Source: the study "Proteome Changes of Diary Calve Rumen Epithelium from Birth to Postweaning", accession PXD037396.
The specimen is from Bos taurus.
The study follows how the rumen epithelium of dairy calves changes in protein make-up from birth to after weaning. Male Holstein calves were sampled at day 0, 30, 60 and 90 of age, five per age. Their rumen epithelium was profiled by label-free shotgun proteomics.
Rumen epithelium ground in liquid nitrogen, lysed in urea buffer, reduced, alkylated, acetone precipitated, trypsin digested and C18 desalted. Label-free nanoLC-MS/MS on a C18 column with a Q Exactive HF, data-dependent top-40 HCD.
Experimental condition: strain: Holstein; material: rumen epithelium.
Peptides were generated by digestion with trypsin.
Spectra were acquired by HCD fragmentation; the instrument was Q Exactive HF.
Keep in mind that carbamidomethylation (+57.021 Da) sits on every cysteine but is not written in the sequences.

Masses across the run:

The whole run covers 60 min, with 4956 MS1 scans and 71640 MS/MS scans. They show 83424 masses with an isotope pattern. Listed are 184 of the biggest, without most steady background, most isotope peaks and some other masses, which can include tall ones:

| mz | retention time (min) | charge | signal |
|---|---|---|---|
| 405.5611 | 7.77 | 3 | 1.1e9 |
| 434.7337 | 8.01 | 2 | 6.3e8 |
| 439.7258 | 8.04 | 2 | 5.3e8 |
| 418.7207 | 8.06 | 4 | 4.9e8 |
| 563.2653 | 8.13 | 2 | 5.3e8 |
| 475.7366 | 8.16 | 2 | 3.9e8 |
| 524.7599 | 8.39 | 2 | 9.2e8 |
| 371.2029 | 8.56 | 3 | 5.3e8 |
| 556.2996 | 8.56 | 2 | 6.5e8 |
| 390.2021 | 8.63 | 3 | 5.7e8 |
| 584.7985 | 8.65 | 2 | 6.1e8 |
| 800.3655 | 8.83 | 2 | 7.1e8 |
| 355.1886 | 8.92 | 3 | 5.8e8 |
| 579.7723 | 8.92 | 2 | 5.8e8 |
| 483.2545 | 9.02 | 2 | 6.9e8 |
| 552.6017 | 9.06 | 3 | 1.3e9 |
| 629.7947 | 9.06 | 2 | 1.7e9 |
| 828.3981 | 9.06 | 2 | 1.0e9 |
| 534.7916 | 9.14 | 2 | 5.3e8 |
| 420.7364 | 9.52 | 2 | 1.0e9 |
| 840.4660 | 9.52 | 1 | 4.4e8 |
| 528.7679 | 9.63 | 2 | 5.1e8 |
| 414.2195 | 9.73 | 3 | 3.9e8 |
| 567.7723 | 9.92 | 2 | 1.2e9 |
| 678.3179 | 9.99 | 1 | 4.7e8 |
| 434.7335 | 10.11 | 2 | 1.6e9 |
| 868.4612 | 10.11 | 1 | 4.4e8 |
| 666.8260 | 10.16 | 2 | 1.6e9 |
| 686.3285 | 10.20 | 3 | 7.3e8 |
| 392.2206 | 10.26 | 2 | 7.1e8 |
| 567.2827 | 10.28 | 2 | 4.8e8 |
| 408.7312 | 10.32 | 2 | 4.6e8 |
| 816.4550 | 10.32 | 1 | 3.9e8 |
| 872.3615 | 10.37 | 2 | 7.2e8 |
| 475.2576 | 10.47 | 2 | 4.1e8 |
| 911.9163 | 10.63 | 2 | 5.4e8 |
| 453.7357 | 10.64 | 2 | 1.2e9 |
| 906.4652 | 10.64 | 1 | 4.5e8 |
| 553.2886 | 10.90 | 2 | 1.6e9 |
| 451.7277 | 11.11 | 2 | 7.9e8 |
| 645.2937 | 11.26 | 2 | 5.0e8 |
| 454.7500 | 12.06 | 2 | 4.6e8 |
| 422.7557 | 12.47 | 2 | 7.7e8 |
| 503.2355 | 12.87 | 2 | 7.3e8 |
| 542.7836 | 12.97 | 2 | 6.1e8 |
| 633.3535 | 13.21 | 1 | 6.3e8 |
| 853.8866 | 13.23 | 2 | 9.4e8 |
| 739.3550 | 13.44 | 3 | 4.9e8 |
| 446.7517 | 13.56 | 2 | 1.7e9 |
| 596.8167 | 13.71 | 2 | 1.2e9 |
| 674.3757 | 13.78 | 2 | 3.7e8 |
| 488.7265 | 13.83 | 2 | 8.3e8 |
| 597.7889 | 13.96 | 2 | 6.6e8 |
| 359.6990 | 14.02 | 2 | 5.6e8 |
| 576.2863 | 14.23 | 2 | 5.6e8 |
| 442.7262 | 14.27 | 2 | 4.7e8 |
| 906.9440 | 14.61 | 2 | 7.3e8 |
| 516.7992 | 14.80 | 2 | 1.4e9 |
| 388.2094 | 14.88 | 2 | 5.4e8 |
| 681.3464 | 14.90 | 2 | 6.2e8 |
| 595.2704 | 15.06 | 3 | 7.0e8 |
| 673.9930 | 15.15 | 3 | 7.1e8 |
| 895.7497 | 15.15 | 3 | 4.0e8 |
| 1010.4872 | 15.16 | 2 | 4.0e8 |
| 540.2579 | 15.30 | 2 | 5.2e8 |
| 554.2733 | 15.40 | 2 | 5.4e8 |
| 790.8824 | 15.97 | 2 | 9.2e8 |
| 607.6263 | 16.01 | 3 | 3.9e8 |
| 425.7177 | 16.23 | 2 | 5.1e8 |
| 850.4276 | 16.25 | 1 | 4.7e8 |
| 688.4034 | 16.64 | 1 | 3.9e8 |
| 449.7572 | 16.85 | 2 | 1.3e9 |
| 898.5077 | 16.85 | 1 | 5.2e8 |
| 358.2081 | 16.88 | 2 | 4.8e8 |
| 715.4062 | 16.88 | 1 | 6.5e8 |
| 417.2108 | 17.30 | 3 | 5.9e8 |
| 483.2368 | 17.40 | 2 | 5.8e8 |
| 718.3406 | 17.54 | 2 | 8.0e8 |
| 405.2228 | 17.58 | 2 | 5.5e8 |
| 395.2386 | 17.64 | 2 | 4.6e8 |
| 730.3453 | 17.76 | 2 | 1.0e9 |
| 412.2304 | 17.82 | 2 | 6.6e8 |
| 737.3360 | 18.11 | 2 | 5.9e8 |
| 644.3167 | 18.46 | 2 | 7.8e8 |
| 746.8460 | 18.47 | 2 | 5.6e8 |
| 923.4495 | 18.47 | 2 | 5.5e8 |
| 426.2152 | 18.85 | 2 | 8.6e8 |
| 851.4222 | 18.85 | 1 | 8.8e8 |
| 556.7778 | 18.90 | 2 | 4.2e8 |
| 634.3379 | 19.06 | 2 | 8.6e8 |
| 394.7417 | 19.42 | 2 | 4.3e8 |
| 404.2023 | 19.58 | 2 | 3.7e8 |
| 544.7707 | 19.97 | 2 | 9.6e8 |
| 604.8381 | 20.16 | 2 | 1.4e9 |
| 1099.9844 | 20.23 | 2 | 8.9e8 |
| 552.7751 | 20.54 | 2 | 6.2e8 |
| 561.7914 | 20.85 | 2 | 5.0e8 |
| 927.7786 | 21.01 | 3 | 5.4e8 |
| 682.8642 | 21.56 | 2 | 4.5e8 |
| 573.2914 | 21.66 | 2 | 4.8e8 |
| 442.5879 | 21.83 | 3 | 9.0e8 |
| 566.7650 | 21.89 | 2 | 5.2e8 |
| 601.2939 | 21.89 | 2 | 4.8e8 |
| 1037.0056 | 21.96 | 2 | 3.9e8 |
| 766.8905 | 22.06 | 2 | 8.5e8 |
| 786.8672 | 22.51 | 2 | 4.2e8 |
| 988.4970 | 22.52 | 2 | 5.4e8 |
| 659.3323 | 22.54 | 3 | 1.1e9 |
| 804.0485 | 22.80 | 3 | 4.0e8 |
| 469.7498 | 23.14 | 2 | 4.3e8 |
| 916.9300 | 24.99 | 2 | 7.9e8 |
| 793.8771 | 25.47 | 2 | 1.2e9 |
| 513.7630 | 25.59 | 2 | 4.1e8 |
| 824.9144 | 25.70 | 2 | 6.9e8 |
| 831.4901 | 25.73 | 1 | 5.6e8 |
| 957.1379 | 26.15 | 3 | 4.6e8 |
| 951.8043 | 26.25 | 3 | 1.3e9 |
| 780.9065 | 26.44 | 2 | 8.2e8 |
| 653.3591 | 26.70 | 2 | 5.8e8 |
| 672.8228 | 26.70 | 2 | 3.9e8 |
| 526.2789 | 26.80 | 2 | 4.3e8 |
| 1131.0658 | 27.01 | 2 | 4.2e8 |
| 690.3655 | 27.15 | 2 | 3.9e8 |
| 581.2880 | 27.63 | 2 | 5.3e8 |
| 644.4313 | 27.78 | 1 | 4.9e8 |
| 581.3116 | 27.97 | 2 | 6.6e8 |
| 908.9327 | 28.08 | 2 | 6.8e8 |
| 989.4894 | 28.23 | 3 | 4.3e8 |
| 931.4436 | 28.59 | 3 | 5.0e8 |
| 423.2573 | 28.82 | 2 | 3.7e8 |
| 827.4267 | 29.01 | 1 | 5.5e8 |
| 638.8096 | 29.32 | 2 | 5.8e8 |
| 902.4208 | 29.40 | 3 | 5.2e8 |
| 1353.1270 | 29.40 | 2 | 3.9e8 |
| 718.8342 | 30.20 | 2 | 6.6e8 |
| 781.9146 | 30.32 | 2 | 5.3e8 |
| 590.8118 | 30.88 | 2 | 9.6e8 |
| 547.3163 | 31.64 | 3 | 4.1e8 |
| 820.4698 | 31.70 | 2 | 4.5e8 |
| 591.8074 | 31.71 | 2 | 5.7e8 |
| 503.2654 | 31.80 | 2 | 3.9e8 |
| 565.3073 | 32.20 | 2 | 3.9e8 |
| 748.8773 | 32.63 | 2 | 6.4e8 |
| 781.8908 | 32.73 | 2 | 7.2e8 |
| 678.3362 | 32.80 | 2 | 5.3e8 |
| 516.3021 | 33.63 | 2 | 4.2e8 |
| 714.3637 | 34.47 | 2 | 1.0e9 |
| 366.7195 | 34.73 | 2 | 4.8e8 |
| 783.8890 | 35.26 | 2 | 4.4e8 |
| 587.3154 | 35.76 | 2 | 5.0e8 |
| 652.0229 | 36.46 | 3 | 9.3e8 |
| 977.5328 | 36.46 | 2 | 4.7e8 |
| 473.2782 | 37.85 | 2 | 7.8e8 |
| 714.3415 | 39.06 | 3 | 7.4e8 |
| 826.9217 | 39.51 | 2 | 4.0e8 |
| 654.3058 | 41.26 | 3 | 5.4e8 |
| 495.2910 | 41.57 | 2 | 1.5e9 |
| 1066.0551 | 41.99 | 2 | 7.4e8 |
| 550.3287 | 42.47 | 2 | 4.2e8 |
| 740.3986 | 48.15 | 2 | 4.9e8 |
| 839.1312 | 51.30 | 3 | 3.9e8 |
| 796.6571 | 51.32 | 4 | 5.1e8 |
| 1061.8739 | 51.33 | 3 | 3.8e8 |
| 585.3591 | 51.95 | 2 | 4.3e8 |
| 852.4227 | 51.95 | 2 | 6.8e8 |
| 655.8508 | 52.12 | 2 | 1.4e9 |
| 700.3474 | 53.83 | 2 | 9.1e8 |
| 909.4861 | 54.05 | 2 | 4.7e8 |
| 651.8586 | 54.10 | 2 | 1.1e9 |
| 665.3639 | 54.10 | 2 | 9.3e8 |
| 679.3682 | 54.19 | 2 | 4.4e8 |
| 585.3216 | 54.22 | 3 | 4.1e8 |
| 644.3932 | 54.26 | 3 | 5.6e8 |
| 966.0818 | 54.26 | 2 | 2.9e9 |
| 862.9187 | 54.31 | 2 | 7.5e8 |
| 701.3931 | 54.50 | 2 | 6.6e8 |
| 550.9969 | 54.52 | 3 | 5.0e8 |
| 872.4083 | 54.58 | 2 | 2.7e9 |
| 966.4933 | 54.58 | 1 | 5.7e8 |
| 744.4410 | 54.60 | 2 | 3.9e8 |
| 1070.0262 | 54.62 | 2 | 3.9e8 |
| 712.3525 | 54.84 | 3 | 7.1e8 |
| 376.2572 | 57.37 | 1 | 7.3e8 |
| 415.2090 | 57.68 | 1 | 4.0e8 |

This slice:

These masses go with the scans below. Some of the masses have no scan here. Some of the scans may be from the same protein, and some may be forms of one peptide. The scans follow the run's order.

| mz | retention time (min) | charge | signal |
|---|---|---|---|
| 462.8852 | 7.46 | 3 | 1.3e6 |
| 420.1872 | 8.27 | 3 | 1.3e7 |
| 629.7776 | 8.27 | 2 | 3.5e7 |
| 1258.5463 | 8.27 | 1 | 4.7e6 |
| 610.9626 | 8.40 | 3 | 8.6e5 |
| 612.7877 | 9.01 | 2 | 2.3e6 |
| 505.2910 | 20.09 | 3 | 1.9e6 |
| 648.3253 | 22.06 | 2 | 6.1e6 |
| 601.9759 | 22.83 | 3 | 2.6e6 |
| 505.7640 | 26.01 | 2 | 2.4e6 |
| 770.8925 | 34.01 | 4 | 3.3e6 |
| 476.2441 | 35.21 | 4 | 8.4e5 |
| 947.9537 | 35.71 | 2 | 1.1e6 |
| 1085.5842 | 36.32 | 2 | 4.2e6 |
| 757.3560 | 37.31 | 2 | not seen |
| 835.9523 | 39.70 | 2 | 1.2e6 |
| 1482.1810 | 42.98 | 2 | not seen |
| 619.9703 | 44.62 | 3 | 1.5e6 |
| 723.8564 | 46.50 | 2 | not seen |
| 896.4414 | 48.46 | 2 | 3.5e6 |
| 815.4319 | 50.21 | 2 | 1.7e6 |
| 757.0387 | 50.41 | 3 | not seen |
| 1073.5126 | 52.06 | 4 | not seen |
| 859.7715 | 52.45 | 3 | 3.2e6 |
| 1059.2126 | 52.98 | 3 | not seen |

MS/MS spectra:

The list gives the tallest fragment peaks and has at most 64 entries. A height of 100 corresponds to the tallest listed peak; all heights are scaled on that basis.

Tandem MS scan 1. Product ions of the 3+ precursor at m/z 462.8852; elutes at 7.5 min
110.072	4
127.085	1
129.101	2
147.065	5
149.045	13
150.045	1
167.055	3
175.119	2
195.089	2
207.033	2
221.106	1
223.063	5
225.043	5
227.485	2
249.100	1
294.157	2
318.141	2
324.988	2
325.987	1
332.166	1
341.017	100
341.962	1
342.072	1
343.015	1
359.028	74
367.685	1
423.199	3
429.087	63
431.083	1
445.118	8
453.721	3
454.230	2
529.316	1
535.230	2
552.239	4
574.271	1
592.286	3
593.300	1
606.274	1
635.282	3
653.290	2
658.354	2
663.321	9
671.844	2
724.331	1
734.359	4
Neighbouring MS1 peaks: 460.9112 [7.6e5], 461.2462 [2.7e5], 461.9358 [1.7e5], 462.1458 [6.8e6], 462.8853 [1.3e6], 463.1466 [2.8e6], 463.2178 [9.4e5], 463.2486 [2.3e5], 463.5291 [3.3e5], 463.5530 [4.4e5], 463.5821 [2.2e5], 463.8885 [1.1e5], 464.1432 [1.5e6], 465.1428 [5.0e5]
ID: HGVEETAAECRK
Estimated confidence: 90%
Lower-ranked matches: n/a
Source protein: 17beta-estradiol 17-dehydrogenase (HSD17B13, Q29RS1)
Fragment ions: {"imm(H)": 110.072, "y1-H2O+": 129.101, "b2+": 195.089, "b3+": 294.157, "b6-H2O++": 318.141, "y5++": 332.166, "y6++": 367.685, "b4+": 423.199, "b5+": 552.239, "y4-H2O+": 574.271, "y4+": 592.286, "b6-H2O+": 635.282, "b6+": 653.290, "y5+": 663.321, "b7+": 724.331, "y6+": 734.359}

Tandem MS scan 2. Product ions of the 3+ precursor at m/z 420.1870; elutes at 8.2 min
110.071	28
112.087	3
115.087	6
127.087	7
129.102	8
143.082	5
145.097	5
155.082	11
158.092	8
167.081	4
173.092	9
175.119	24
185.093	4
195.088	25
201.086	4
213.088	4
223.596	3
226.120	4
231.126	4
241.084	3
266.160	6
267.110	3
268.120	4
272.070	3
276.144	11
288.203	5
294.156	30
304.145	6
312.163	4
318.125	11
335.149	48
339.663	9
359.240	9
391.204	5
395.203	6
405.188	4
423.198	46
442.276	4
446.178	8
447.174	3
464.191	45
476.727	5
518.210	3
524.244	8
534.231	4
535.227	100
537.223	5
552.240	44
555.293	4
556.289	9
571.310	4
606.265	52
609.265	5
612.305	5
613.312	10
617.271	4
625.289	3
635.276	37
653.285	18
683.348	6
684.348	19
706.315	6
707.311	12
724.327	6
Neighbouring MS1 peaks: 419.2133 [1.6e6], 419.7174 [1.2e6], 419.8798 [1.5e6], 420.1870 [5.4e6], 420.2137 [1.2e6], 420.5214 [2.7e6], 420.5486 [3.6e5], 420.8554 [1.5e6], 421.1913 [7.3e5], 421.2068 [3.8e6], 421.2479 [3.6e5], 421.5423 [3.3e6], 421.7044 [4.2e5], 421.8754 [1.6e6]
Compared with scan 1, this peptide measures about 128.09 Da lighter. The peaks in common include that scan's b2+, b3+, b4+, b5+, b6+ and b7+. Moved by the same mass, divided by the ion's charge: scan 1's y4+ to 464.191 (y3+ here), y5+ to 535.227 (y4+ here), y5++ to 268.120 (y4++ here), y6+ to 606.265 (y5+ here).
ID: HGVEETAAECR
Estimated confidence: 99%
Lower-ranked matches: n/a
Source protein: 17beta-estradiol 17-dehydrogenase (HSD17B13, Q29RS1)
Fragment ions: {"imm(H)": 110.071, "imm(R-NH3)": 112.087, "int AA-CO": 115.087, "int AA": 143.082, "int TA-CO": 145.097, "int TA-H2O": 155.082, "y1-NH3+": 158.092, "int TA": 173.092, "y1+": 175.119, "b2+": 195.088, "int AE": 201.086, "y3-H2O++": 223.596, "a3+": 266.160, "y4++": 268.120, "b3-H2O+": 276.144, "b3+": 294.156, "y2-NH3+": 318.125, "y2+": 335.149, "a4+": 395.203, "b4-H2O+": 405.188, "b4+": 423.198, "y3-H2O+": 446.178, "y3+": 464.191, "a5+": 524.244, "b5-H2O+": 534.231, "y4+": 535.227, "b5+": 552.240, "y5+": 606.265, "a6+": 625.289, "b6-H2O+": 635.276, "b6+": 653.285, "b7-H2O+": 706.315, "y6+": 707.311, "b7+": 724.327}

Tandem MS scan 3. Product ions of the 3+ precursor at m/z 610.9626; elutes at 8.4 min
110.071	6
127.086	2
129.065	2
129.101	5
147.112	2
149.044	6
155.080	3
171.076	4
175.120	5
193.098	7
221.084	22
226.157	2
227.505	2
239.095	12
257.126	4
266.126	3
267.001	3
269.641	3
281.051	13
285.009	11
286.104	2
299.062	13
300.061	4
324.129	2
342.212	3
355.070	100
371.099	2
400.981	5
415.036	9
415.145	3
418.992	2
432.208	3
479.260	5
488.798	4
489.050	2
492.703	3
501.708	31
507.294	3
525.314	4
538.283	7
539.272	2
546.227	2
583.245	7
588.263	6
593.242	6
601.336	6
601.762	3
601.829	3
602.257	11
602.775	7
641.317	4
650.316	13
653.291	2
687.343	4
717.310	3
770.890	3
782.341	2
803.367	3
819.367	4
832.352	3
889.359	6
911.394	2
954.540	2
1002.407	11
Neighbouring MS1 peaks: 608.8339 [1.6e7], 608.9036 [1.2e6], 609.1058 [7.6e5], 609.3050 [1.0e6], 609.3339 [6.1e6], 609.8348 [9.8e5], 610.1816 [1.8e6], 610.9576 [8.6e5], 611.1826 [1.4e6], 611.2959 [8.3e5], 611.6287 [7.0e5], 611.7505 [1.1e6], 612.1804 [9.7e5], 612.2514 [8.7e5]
ID: KPPPSPQSTEEDPEHR
Estimated confidence: 90%
Lower-ranked matches: n/a
Source protein: Protein OS-9 (OS9, Q3MHX6)
Fragment ions: {"imm(H)": 110.071, "y1+": 175.120, "b2+": 226.157, "y4++": 269.641, "b5+": 507.294, "y4+": 538.283, "y5+": 653.291, "y6+": 782.341, "y14++": 803.367, "y7+": 911.394}

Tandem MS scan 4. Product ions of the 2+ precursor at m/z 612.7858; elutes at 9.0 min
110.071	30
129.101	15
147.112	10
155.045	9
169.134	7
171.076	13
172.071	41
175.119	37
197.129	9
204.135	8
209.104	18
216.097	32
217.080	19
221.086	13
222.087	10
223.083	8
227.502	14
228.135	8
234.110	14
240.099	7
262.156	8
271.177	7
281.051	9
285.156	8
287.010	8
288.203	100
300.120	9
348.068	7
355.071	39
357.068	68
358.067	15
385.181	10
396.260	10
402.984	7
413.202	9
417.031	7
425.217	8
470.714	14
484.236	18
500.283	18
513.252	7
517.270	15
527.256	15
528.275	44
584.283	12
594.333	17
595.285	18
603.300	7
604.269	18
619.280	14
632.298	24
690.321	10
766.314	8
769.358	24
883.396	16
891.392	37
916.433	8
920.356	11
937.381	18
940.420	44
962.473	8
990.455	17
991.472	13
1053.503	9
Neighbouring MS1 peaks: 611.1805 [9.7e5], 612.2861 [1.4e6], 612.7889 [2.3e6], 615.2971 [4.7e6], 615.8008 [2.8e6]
ID: GNLGNHDNDLR
Estimated confidence: 99%
Lower-ranked matches: n/a
Source protein: Kallikrein K (KLNK, A0A1R3UDV1)
Fragment ions: {"imm(H)": 110.071, "b2-NH3+": 155.045, "b2+": 172.071, "y1+": 175.119, "int NL": 228.135, "y2-NH3+": 271.177, "b3+": 285.156, "y2+": 288.203, "y6++": 385.181, "y8++": 470.714, "y4+": 517.270, "y9++": 527.256, "y10++": 584.283, "precursor-NH3++": 604.269, "y5+": 632.298, "y6+": 769.358, "y7+": 883.396, "b9-NH3+": 920.356, "b9+": 937.381, "y8+": 940.420, "y9+": 1053.503}

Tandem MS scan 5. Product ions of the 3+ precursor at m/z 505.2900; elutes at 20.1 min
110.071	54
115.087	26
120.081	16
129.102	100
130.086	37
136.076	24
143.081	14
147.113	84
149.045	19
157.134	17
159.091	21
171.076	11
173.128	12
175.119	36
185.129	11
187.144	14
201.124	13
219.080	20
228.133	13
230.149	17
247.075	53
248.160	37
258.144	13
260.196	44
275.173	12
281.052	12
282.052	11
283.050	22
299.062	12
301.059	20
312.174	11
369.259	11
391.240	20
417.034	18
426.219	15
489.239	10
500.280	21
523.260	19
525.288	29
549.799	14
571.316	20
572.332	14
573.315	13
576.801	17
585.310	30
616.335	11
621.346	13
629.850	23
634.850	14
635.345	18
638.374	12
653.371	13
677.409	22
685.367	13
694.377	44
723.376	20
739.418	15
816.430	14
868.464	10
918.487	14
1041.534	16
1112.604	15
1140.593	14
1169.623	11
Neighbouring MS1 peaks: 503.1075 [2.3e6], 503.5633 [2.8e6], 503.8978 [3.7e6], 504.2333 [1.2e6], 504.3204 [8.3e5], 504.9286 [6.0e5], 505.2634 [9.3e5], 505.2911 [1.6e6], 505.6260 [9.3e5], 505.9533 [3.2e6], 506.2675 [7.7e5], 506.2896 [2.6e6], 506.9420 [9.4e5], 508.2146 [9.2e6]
ID: AAILNLHQHLQQK
Estimated confidence: 99%
Lower-ranked matches: n/a
Source protein: Nesprin-2 (SYNE2, F1MF78)
Fragment ions: {"imm(H)": 110.071, "a2+": 115.087, "y1-H2O+": 129.102, "y1-NH3+": 130.086, "b2+": 143.081, "y1+": 147.113, "y2-NH3+": 258.144, "y2+": 275.173, "y9++": 573.315, "y10-NH3++": 621.346, "y10++": 629.850, "y5+": 653.371, "y7+": 918.487}

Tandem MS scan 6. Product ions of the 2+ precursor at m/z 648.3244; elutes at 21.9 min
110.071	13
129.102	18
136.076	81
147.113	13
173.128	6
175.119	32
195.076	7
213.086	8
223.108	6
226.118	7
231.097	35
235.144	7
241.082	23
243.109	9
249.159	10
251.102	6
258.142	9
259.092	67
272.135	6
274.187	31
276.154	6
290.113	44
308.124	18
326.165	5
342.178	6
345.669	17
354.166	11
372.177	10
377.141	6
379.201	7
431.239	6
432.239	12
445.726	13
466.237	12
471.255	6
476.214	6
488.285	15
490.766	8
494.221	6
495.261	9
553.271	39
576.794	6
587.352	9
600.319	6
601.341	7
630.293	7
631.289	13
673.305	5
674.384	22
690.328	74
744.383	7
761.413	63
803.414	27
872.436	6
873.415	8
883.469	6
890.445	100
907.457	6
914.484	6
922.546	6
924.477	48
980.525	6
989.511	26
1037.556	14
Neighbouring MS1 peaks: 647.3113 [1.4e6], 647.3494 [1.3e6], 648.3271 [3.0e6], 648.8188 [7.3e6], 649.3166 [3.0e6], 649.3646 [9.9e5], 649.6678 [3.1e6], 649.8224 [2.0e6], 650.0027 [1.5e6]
ID: EEIYSSVNQVK
Estimated confidence: 99%
Lower-ranked matches: n/a
Source protein: 17beta-estradiol 17-dehydrogenase (HSD17B13, Q29RS1)
Fragment ions: {"y1-H2O+": 129.102, "imm(Y)": 136.076, "y1+": 147.113, "a2+": 231.097, "b2-H2O+": 241.082, "b2+": 259.092, "int VNQ": 342.178, "b3-H2O+": 354.166, "b3+": 372.177, "y4-NH3+": 471.255, "y4+": 488.285, "y5+": 587.352, "y6+": 674.384, "y7-NH3+": 744.383, "y7+": 761.413, "y8-NH3+": 907.457, "y8+": 924.477, "y9+": 1037.556}

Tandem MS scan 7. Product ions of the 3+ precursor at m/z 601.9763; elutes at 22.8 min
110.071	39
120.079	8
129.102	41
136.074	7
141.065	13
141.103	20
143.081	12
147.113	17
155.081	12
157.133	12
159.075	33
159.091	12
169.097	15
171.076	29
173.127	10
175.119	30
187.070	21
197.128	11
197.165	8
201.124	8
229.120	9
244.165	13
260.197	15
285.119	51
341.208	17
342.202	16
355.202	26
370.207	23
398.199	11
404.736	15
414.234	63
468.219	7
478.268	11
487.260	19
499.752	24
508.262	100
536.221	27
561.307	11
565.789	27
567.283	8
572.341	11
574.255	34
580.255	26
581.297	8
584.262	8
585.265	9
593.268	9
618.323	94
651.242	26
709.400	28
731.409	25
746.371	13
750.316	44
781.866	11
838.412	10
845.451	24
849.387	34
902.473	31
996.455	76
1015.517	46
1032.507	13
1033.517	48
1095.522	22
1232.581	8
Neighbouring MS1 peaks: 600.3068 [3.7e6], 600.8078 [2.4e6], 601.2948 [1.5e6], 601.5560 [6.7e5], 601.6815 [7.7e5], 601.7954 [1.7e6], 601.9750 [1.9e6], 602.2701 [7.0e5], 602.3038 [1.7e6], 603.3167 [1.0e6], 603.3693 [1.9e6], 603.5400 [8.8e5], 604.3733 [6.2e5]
ID: KLGATTHVFVVDCSNR
Estimated confidence: 99%
Lower-ranked matches: n/a
Source protein: 17beta-estradiol 17-dehydrogenase (HSD17B13, Q29RS1)
Fragment ions: {"imm(H)": 110.071, "imm(F)": 120.079, "b3-H2O++": 141.103, "y1+": 175.119, "b7++": 355.202, "b8++": 404.736, "b9++": 478.268, "y4+": 536.221, "b6+": 572.341, "b7+": 709.400, "y6+": 750.316, "y14++": 781.866, "y15++": 838.412, "y7+": 849.387, "y8+": 996.455, "y9+": 1095.522, "y10+": 1232.581}

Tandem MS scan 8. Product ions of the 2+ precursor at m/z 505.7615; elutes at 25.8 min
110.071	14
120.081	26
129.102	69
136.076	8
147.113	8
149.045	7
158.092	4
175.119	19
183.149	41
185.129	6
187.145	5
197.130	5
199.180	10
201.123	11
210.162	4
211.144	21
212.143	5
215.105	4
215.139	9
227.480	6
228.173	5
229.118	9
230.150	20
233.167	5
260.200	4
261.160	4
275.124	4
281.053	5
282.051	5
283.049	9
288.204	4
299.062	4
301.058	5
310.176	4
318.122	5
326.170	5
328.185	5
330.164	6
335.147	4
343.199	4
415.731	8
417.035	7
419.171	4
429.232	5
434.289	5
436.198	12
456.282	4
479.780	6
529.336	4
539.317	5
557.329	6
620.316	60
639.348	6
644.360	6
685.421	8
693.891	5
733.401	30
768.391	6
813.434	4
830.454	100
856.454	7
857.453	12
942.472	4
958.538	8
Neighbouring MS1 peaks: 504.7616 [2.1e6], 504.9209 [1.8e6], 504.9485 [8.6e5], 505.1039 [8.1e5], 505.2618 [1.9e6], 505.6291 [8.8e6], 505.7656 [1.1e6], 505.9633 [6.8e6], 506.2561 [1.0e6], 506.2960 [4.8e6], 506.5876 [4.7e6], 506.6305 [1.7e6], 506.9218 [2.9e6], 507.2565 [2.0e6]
ID: ELESYITR
Estimated confidence: 50%
Lower-ranked matches: n/a
Source protein: Nesprin-2 (SYNE2, F1MF78), if the peptide is right
Fragment ions: {"imm(Y)": 136.076, "y1-NH3+": 158.092, "y1+": 175.119, "a2+": 215.139, "y5+": 639.348, "y6+": 768.391}
Likely co-fragmented peptide: KVDLTKPLIATCR, charge 3, m/z 505.63; its peaks: b3+ 343.199, y3+ 436.198, b4+ 456.282, b5+ 557.329, y5+ 620.316, b6+ 685.421, y6+ 733.401, y7+ 830.454

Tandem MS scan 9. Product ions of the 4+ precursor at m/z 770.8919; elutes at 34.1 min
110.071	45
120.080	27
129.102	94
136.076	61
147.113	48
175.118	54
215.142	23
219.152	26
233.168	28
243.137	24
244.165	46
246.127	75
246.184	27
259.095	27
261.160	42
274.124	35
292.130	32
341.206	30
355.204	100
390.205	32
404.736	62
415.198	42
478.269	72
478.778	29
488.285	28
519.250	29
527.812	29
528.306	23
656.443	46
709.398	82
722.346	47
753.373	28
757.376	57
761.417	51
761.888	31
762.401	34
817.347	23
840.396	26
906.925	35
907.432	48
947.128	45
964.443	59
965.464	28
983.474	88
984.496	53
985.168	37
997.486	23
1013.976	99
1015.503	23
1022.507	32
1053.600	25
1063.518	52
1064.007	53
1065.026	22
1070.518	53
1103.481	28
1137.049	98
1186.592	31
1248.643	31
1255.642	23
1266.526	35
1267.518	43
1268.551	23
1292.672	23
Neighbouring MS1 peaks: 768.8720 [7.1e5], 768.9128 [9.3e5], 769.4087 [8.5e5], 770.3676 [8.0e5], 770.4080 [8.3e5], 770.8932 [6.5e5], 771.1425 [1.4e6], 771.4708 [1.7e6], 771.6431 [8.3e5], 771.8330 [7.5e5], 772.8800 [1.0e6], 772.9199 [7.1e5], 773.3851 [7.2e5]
Compared with scan 7, the neutral mass is about 1276.63 Da heavier. Recurring here: that scan's b7+, b7++, b8++ and b9++.
ID: KLGATTHVFVVDCSNREEIYSSVNQVK
Estimated confidence: 90%
Lower-ranked matches: n/a
Source protein: 17beta-estradiol 17-dehydrogenase (HSD17B13, Q29RS1)
Fragment ions: {"imm(H)": 110.071, "imm(F)": 120.080, "y1-H2O+": 129.102, "imm(Y)": 136.076, "y1+": 147.113, "y2+": 246.184, "b7++": 355.204, "b8++": 404.736, "b9++": 478.269, "y4+": 488.285, "b10++": 527.812, "b7+": 709.398, "y7+": 761.417, "y15++": 906.925, "y15++ isotope": 907.432, "y25+++": 947.128, "y16++": 964.443, "y17++": 1013.976, "b18++": 1022.507, "y18++": 1063.518, "b19-NH3++": 1070.518, "y19++": 1137.049, "y20++": 1186.592}

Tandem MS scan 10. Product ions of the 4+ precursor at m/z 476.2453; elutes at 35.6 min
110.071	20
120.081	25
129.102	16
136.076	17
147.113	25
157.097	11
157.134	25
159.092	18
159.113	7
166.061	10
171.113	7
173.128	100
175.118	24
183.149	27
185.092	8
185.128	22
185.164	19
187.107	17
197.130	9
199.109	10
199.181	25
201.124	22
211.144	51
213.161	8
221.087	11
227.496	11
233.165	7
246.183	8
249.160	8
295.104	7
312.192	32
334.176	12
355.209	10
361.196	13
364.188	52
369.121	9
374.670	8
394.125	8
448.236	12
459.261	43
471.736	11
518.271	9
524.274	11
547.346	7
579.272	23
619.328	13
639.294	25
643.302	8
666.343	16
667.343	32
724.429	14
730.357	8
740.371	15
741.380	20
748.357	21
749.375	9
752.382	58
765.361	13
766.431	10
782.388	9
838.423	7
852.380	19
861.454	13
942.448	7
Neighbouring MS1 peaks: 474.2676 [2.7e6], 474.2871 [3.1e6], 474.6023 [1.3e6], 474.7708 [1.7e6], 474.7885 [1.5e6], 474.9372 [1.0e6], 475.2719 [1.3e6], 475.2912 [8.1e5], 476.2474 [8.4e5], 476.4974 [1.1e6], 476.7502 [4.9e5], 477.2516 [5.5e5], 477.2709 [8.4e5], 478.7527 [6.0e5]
ID: SPSKENIADVLETYHAK
Estimated confidence: 99%
Lower-ranked matches: n/a
Source protein: 3-hydroxyisobutyryl-CoA hydrolase, mitochondrial (HIBCH, Q2HJ73)
Fragment ions: {"imm(H)": 110.071, "y1-H2O+": 129.102, "imm(Y)": 136.076, "y1+": 147.113, "a2+": 157.097, "b2+": 185.092, "y2-NH3+": 201.124, "y3+": 355.209, "b9++": 471.736, "y4+": 518.271, "y5+": 619.328, "b6+": 643.302, "y6-H2O+": 730.357, "y6+": 748.357, "y7+": 861.454, "b9+": 942.448}

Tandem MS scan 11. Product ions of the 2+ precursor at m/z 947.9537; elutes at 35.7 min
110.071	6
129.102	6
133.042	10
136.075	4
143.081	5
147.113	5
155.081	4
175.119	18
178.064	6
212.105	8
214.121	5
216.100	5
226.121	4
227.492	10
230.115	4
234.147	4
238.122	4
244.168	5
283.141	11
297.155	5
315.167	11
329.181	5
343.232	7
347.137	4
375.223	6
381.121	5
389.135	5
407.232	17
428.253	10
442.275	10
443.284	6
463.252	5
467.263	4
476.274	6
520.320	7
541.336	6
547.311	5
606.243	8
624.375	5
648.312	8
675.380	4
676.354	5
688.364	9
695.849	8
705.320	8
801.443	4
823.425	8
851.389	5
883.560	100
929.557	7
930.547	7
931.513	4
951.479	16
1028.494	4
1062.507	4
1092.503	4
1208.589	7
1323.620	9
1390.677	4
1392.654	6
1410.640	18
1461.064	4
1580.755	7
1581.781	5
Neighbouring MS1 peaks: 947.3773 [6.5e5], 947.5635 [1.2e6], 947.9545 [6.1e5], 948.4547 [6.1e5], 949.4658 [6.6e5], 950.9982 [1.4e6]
ID: AAATGLSDEQGAFEATVEK
Estimated confidence: 99%
Lower-ranked matches: n/a
Source protein: Nesprin-2 (SYNE2, F1MF78)
Fragment ions: {"y1-H2O+": 129.102, "b2+": 143.081, "y1+": 147.113, "int ATG-H2O": 212.105, "b3+": 214.121, "int ATG": 230.115, "b4-H2O+": 297.155, "b4+": 315.167, "y3+": 375.223, "b6-H2O+": 467.263, "y4+": 476.274, "y5+": 547.311, "y6+": 676.354, "y7+": 823.425, "y9+": 951.479, "y10-NH3+": 1062.507, "y11+": 1208.589, "y12+": 1323.620, "y13-H2O+": 1392.654, "y13+": 1410.640, "y15+": 1580.755}

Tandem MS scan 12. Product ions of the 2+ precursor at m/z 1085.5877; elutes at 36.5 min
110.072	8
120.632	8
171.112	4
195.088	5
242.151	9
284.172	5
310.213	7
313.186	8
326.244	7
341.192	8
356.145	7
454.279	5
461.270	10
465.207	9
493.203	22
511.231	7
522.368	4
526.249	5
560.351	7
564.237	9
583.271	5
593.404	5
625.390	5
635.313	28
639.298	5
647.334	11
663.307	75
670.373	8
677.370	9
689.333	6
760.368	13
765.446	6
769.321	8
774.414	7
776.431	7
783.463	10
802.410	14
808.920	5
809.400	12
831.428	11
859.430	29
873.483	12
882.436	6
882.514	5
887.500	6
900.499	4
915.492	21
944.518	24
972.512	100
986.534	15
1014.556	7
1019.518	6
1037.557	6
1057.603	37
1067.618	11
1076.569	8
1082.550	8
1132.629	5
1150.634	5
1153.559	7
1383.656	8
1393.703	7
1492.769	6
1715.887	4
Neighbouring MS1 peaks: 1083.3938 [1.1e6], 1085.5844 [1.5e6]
ID: AVAAINHVQDIHFEAVIGHK as its M+1 isotope
Estimated confidence: 99%
Lower-ranked matches: n/a
Source protein: 17beta-estradiol 17-dehydrogenase (HSD17B13, Q29RS1)
Fragment ions: {"imm(H)": 110.072, "b2+": 171.112, "b3+": 242.151, "y2+": 284.172, "b4+": 313.186, "y3+": 341.192, "y4+": 454.279, "b7+": 677.370, "b8+": 776.431, "b15++": 808.920, "y8+": 900.499, "b10+": 1019.518, "y9+": 1037.557, "precursor-NH3++": 1076.569, "b11+": 1132.629, "y10+": 1150.634, "y12+": 1393.703, "y13+": 1492.769, "b16+": 1715.887}

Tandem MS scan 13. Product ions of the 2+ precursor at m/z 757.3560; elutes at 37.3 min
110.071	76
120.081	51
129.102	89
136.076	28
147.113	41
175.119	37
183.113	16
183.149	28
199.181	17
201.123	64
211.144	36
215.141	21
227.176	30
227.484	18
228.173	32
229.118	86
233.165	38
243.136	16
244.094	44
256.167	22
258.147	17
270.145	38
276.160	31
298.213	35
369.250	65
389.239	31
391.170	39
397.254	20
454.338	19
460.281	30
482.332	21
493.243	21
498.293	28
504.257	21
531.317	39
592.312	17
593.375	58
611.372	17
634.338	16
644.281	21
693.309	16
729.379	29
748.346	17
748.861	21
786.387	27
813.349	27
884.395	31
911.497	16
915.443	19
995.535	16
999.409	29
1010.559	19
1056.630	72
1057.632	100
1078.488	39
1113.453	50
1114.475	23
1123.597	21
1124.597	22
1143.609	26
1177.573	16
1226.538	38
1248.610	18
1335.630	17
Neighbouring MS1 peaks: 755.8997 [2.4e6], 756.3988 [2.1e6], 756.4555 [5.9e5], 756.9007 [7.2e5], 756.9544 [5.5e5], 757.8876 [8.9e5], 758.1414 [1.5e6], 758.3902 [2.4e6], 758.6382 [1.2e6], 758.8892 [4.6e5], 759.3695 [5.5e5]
ID: TSVLNDAYENMTR
Estimated confidence: 90%
Lower-ranked matches: n/a
Source protein: Nesprin-2 (SYNE2, F1MF78)
Fragment ions: {"imm(Y)": 136.076, "y1+": 175.119, "b3-H2O+": 270.145, "y2+": 276.160, "precursor-H2O++": 748.346, "y6+": 813.349, "y7+": 884.395, "y8+": 999.409, "y9+": 1113.453, "y10+": 1226.538}
Likely co-fragmented peptide: GADINAPDKHHITPLLSAVYEGHVSCVK, charge 4, m/z 757.89; its peaks: y1+ 147.113, y4+ 493.243, y5+ 592.312, y7+ 786.387, y9+ 1078.488, y12+ 1335.630

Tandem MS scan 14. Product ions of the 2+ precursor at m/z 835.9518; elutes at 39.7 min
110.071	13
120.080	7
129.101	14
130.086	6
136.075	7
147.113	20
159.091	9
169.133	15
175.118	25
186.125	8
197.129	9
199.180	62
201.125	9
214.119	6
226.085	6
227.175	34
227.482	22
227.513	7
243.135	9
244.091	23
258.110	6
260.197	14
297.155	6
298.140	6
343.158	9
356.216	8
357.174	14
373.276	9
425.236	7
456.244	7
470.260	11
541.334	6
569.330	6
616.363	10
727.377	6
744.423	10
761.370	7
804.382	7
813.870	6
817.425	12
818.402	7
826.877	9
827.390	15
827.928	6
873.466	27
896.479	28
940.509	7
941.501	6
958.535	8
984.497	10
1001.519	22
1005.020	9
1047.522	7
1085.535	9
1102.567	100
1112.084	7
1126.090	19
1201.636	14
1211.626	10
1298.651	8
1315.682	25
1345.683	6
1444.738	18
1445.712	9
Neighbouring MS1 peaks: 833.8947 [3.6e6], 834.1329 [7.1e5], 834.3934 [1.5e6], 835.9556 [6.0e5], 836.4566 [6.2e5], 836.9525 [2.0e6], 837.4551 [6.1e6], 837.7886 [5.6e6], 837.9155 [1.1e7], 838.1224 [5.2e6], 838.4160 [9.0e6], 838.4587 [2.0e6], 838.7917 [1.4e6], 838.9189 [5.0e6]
ID: LLENVTQEQNELLK
Estimated confidence: 99%
Lower-ranked matches: n/a
Source protein: Nesprin-2 (SYNE2, F1MF78)
Fragment ions: {"y1-H2O+": 129.101, "y1-NH3+": 130.086, "y1+": 147.113, "int NV-CO": 186.125, "a2+": 199.180, "int NV": 214.119, "b2+": 227.175, "int LE": 243.135, "int EN": 244.091, "int QE": 258.110, "y2+": 260.197, "int ENV": 343.158, "b3+": 356.216, "int LEN": 357.174, "y3+": 373.276, "int LENV": 456.244, "b4+": 470.260, "a5+": 541.334, "b5+": 569.330, "y5+": 616.363, "y6+": 744.423, "y7+": 873.466, "y8-NH3+": 984.497, "y8+": 1001.519, "y9-NH3+": 1085.535, "y9+": 1102.567, "y10+": 1201.636, "y11-NH3+": 1298.651, "y11+": 1315.682, "y12+": 1444.738}

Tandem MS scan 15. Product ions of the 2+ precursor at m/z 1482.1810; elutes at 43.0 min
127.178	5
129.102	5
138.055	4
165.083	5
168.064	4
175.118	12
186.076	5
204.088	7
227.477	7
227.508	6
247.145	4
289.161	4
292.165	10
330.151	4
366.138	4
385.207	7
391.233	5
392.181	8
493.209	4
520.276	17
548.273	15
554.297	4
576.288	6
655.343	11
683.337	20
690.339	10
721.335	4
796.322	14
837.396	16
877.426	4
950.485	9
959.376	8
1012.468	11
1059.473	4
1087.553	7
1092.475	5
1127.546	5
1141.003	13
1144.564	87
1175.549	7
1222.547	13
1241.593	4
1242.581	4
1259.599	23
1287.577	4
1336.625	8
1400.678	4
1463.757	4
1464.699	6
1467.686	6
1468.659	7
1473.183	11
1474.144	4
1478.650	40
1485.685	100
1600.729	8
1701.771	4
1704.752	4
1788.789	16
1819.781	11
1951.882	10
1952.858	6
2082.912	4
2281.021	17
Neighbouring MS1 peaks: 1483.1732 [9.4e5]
ID: YKVEYPTMYSTDPEN[Deamidated]GHIFNCIQR
Estimated confidence: 99%
Lower-ranked matches: n/a
Source protein: Glutathione S-transferase 3, mitochondrial (MGST3, Q3T100)
Fragment ions: {"y1+": 175.118, "b2+": 292.165, "int PTM": 330.151, "b3+": 391.233, "int VEY": 392.181, "int YPTM": 493.209, "b4+": 520.276, "y4+": 576.288, "a5+": 655.343, "b5+": 683.337, "y5+": 690.339, "y6+": 837.396, "y7+": 950.485, "b8+": 1012.468, "y8+": 1087.553, "y18++": 1092.475, "y9-NH3+": 1127.546, "y19++": 1141.003, "y9+": 1144.564, "b9+": 1175.549, "y20++": 1222.547, "y10-NH3+": 1242.581, "y10+": 1259.599, "y12-H2O+": 1467.686, "y12-NH3+": 1468.659, "precursor-H2O++": 1473.183, "b12+": 1478.650, "y12+": 1485.685, "y13+": 1600.729, "y14+": 1701.771, "b14+": 1704.752, "y15+": 1788.789, "b15+": 1819.781, "y16+": 1951.882, "y17+": 2082.912, "y19+": 2281.021}

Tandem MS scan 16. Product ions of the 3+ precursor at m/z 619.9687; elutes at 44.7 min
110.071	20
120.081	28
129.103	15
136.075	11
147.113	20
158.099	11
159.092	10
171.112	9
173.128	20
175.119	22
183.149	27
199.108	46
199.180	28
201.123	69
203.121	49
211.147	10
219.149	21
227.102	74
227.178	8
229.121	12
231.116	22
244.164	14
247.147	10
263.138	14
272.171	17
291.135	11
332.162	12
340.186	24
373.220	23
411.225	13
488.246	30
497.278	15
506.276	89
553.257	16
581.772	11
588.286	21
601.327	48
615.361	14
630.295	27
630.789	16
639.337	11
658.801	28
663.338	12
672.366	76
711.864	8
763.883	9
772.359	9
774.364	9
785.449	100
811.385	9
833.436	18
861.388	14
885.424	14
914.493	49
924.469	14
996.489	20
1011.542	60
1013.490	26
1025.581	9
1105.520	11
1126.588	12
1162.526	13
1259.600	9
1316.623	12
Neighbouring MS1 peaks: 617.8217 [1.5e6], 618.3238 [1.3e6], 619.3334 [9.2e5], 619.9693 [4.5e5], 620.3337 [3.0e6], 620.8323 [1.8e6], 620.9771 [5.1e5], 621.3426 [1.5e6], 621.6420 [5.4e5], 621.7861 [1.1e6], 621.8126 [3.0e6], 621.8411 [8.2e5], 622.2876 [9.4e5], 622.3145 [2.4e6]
ID: MVTPLGPGPFSADHEFR
Estimated confidence: 99%
Lower-ranked matches: n/a
Source protein: Ephrin type-A receptor 1 (EPHA1, A0A3Q1MJW2)
Fragment ions: {"imm(H)": 110.071, "imm(F)": 120.081, "y1+": 175.119, "a2+": 203.121, "b2+": 231.116, "b3+": 332.162, "y9++": 553.257, "y10++": 581.772, "y4+": 588.286, "y11++": 630.295, "y12++": 658.801, "y14++": 763.883, "y6+": 774.364, "y7+": 861.388, "y9+": 1105.520, "y10+": 1162.526, "y11+": 1259.600, "y12+": 1316.623}
Likely co-fragmented peptide: DLPELALDTPR, charge 2, m/z 620.33; its peaks: y2+ 272.171, y3+ 373.220, y4+ 488.246, b6+ 639.337, y6+ 672.366, y7+ 785.449, y8+ 914.493, y9+ 1011.542

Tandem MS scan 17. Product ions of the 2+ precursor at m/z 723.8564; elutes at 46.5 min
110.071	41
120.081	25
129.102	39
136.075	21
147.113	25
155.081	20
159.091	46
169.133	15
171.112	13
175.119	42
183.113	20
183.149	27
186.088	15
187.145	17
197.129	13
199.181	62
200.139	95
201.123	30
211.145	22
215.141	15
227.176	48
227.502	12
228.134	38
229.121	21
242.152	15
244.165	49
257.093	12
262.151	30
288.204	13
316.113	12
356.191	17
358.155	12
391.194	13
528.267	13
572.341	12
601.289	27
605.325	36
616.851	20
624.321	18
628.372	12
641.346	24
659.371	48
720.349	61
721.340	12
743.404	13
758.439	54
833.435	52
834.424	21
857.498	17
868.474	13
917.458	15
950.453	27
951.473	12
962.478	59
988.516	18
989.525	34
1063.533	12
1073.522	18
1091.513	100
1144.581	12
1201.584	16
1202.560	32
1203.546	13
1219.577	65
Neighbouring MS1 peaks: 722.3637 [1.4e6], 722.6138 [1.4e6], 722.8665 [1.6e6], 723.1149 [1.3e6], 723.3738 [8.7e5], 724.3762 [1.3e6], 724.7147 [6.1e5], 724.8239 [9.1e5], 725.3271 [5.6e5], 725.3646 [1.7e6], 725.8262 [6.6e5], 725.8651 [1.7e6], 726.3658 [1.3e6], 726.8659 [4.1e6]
ID: NLQEEIDTLESR
Estimated confidence: 75%
Lower-ranked matches: n/a
Fragment ions: {"y1+": 175.119, "a2+": 200.139, "b2+": 228.134, "y2+": 262.151, "b3+": 356.191, "y3+": 391.194, "y10-H2O++": 601.289, "y5+": 605.325, "y6+": 720.349, "y7+": 833.435, "y8+": 962.478, "y9+": 1091.513, "y10-NH3+": 1202.560, "y10+": 1219.577}

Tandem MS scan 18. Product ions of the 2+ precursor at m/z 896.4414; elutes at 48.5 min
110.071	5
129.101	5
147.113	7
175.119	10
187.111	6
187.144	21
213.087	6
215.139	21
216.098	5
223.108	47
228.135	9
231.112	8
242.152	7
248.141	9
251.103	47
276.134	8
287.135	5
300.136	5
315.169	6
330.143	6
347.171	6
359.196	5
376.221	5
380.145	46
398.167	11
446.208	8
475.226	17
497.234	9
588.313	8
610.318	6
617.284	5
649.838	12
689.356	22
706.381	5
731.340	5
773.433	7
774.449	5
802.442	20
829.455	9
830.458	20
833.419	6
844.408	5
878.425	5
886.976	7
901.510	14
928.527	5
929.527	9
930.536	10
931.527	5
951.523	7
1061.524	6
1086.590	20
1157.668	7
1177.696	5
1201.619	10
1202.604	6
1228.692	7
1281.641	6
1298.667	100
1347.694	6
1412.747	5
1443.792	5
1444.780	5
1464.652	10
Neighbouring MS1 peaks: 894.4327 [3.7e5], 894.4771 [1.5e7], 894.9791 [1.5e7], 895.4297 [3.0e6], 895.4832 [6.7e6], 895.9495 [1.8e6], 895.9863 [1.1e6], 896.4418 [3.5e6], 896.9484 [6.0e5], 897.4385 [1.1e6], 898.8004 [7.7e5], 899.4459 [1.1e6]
ID: TLLDCQDIENQLAMK
Estimated confidence: 90%
Lower-ranked matches: n/a
Source protein: Nesprin-2 (SYNE2, F1MF78)
Fragment ions: {"y1-H2O+": 129.101, "y1+": 147.113, "a2+": 187.144, "b2+": 215.139, "b6+": 731.340, "y7+": 833.419, "y9+": 1061.524, "y12+": 1464.652}

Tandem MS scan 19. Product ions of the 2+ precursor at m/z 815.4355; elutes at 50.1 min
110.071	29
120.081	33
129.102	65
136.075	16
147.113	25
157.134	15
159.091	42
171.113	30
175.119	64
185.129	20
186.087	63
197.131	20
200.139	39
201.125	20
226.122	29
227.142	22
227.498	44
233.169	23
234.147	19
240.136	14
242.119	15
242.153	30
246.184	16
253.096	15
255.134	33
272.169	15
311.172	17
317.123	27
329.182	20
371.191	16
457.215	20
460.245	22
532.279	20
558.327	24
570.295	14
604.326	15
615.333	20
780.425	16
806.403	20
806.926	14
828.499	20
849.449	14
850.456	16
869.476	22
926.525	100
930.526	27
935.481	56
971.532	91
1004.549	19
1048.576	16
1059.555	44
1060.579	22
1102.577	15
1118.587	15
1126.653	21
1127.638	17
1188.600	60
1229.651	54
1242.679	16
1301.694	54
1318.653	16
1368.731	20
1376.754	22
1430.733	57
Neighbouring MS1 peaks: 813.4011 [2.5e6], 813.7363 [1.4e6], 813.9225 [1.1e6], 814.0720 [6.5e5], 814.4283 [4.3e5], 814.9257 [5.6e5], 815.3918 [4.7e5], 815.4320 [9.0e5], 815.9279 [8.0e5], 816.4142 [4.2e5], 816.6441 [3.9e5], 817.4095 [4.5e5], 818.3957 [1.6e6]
ID: AKELEECLQQLLR
Estimated confidence: 99%
Lower-ranked matches: n/a
Source protein: Nesprin-2 (SYNE2, F1MF78)
Fragment ions: {"y1+": 175.119, "b2+": 200.139, "b3-H2O+": 311.172, "b3+": 329.182, "precursor-NH3++": 806.926, "y7+": 930.526, "y8+": 1059.555, "y9+": 1188.600, "y10+": 1301.694, "y11+": 1430.733}

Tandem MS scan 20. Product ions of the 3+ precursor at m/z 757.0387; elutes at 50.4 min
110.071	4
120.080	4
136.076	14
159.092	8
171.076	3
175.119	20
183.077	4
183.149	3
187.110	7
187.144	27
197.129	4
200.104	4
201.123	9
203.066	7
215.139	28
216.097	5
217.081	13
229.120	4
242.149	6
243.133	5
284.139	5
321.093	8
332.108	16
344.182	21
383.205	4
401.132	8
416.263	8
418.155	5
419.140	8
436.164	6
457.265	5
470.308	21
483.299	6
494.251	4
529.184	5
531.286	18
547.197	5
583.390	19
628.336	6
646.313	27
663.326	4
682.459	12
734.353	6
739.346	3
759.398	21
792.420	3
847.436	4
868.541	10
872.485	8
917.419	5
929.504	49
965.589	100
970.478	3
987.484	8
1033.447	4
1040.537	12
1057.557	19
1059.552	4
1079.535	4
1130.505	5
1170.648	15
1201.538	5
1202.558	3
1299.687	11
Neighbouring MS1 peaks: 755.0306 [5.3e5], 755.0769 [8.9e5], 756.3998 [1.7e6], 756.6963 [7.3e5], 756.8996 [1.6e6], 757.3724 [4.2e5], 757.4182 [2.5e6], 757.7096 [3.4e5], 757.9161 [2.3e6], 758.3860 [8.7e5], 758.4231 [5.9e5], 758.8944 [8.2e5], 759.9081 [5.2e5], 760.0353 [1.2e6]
ID: AQSLLQLWQACSSAHAEAAAR
Estimated confidence: 90%
Lower-ranked matches: n/a
Source protein: Nesprin-2 (SYNE2, F1MF78)
Fragment ions: {"imm(H)": 110.071, "imm(W)": 159.092, "y1+": 175.119, "b2-NH3+": 183.077, "b2+": 200.104, "y10+": 970.478, "y11+": 1130.505, "y12+": 1201.538}

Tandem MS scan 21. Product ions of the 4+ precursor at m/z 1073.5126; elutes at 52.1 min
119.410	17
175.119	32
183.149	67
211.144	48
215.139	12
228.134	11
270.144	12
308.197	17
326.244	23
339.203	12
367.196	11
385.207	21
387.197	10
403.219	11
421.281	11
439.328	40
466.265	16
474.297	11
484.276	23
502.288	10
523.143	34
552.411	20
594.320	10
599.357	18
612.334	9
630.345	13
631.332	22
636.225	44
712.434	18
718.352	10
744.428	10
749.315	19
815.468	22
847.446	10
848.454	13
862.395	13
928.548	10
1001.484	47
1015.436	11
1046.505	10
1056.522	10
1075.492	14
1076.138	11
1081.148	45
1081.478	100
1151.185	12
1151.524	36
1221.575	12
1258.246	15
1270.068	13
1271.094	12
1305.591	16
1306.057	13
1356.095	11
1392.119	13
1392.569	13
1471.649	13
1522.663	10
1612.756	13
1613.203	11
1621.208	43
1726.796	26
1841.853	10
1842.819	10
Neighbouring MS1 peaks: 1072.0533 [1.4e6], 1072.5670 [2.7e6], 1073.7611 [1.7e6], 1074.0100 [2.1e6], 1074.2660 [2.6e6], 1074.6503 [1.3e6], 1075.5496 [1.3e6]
ID: LTTSVQPLPLPTTCATAGTECHISGWGTTNHPWSPFPDR
Estimated confidence: 90%
Lower-ranked matches: n/a
Source protein: Kallikrein K (KLNK, A0A1R3UDV1)
Fragment ions: {"y1+": 175.119, "b2+": 215.139, "int PLP": 308.197, "int QPL": 339.203, "b4-H2O+": 385.207, "y3+": 387.197, "b4+": 403.219, "int PLPL": 421.281, "b5-H2O+": 484.276, "b5+": 502.288, "b6-H2O+": 612.334, "b6+": 630.345, "y5+": 631.332, "y6+": 718.352, "y8+": 1001.484, "y18++": 1046.505, "y29+++": 1081.148, "y29+++ isotope": 1081.478, "y31+++": 1151.185, "y31+++ isotope": 1151.524, "y22++": 1270.068, "y23++": 1305.591, "y24++": 1356.095, "y26++": 1471.649, "y29++": 1621.208, "y16+": 1841.853}

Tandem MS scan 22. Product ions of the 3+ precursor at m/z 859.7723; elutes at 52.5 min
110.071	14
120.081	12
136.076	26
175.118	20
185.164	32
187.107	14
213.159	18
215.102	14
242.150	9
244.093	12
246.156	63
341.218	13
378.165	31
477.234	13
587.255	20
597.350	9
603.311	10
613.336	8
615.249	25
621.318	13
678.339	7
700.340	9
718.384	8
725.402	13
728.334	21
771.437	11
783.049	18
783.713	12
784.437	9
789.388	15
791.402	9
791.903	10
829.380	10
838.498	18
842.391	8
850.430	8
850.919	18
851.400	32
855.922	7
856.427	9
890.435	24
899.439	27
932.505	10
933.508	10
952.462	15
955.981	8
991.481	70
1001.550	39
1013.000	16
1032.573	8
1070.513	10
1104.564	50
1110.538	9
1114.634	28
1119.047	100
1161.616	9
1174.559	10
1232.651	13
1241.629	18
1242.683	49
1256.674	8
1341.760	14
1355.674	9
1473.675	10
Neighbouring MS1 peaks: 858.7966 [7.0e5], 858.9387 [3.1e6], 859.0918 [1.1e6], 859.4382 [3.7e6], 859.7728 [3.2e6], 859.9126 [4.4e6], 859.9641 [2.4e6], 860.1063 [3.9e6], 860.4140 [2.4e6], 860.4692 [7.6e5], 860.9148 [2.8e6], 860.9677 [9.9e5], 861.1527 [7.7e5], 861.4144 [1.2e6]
ID: VLQPDNLSEFESVVTERPQFSR
Estimated confidence: 90%
Lower-ranked matches: n/a
Source protein: Nesprin-2 (SYNE2, F1MF78)
Fragment ions: {"imm(F)": 120.081, "y1+": 175.118, "a2+": 185.164, "b2+": 213.159, "b3+": 341.218, "int LSEF": 477.234, "y13++": 791.402, "y13++ isotope": 791.903, "b8-NH3+": 850.430, "y14++": 855.922, "y14++ isotope": 856.427, "y15-H2O++": 890.435, "y15++": 899.439, "y16++": 955.981, "y17++": 1013.000, "y18++": 1070.513, "y19-NH3++": 1110.538, "y19++": 1119.047, "y20-NH3++": 1174.559}

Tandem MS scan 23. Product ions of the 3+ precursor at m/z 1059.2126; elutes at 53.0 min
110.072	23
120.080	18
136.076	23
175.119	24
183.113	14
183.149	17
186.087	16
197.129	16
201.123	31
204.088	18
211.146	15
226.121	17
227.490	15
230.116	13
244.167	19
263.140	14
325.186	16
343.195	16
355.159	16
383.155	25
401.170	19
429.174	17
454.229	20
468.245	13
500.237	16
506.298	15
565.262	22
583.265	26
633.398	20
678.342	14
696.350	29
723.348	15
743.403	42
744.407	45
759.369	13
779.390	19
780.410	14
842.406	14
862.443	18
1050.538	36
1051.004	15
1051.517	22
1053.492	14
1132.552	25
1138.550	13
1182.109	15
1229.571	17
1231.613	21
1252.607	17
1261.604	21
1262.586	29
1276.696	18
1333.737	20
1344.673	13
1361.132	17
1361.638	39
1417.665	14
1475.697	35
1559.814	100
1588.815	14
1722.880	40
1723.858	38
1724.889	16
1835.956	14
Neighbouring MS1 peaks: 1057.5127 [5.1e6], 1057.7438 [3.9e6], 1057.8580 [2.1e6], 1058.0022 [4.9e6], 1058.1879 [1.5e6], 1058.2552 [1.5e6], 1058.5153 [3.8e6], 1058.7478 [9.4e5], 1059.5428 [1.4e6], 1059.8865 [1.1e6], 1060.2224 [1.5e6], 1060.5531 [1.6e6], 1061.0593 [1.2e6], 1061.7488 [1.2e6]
ID: EVGDVTIVVNN[Deamidated]AGAIYPADLLSTKDEEITK
Estimated confidence: 45%
Lower-ranked matches: EVGDVTIVVN[Deamidated]NAGAIYPADLLSTKDEEITK [40%]
Source protein: 17beta-estradiol 17-dehydrogenase (HSD17B13, Q29RS1)
Fragment ions, taking the likeliest candidate: {"imm(Y)": 136.076, "a2+": 201.123, "b4-H2O+": 383.155, "b4+": 401.170, "b5+": 500.237, "b6-H2O+": 583.265, "b7-H2O+": 696.350, "y14++": 780.410, "y7+": 862.443, "y9+": 1050.538, "y21++": 1132.552, "y22++": 1182.109, "y23++": 1231.613, "b13-NH3+": 1252.607, "y11+": 1276.696, "y14+": 1559.814, "y15+": 1722.880, "y16+": 1835.956}

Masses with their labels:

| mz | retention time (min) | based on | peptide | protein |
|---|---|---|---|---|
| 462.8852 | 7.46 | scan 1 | HGVEETAAECRK | HSD17B13 |
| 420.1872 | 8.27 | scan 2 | HGVEETAAECR | HSD17B13 |
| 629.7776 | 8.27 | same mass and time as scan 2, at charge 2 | HGVEETAAECR | HSD17B13 |
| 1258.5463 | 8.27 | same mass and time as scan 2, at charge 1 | HGVEETAAECR | HSD17B13 |
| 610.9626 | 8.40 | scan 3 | KPPPSPQSTEEDPEHR | OS9 |
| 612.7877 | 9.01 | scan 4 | GNLGNHDNDLR | KLNK |
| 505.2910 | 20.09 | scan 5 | AAILNLHQHLQQK | SYNE2 |
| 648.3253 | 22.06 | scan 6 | EEIYSSVNQVK | HSD17B13 |
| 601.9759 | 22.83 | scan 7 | KLGATTHVFVVDCSNR | HSD17B13 |
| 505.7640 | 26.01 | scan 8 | ELESYITR (only a guess) | SYNE2, if the peptide is right |
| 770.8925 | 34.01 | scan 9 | KLGATTHVFVVDCSNREEIYSSVNQVK | HSD17B13 |
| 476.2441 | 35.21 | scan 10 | SPSKENIADVLETYHAK | HIBCH |
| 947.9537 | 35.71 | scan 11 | AAATGLSDEQGAFEATVEK | SYNE2 |
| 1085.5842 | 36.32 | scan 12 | AVAAINHVQDIHFEAVIGHK as its M+1 isotope | HSD17B13 |
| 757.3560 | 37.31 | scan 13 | TSVLNDAYENMTR | SYNE2 |
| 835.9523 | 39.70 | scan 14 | LLENVTQEQNELLK | SYNE2 |
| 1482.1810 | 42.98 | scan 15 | YKVEYPTMYSTDPEN[Deamidated]GHIFNCIQR | MGST3 |
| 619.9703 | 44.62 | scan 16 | MVTPLGPGPFSADHEFR | EPHA1 |
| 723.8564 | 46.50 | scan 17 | NLQEEIDTLESR (uncertain) | - |
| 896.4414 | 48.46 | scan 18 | TLLDCQDIENQLAMK | SYNE2 |
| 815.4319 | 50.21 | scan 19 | AKELEECLQQLLR | SYNE2 |
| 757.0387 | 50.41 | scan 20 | AQSLLQLWQACSSAHAEAAAR | SYNE2 |
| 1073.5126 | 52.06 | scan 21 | LTTSVQPLPLPTTCATAGTECHISGWGTTNHPWSPFPDR | KLNK |
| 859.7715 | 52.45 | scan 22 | VLQPDNLSEFESVVTERPQFSR | SYNE2 |
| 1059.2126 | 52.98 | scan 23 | EVGDVTIVVNN[Deamidated]AGAIYPADLLSTKDEEITK (site uncertain) | HSD17B13 |

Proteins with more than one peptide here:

- Scans 1, 2, 6, 7, 9, 12 and 23: 7 peptides of 17beta-estradiol 17-dehydrogenase (HSD17B13, Q29RS1). These scans cover residues 71-108, 110-139 and 277-296 of its 300 residues.
- Scans 4 and 21: 2 peptides of Kallikrein K (KLNK, A0A1R3UDV1). These scans cover residues 114-124 and 134-172 of its 262 residues.
- Scans 5, 11, 13, 14, 18, 19, 20 and 22: 8 peptides of Nesprin-2 (SYNE2, F1MF78). These scans cover residues 1941-1953, 3255-3267, 3986-3999, 4069-4081, 4218-4236, 4362-4383, 5213-5227 and 5385-5405 of its 6920 residues. Scan 8 may belong here too.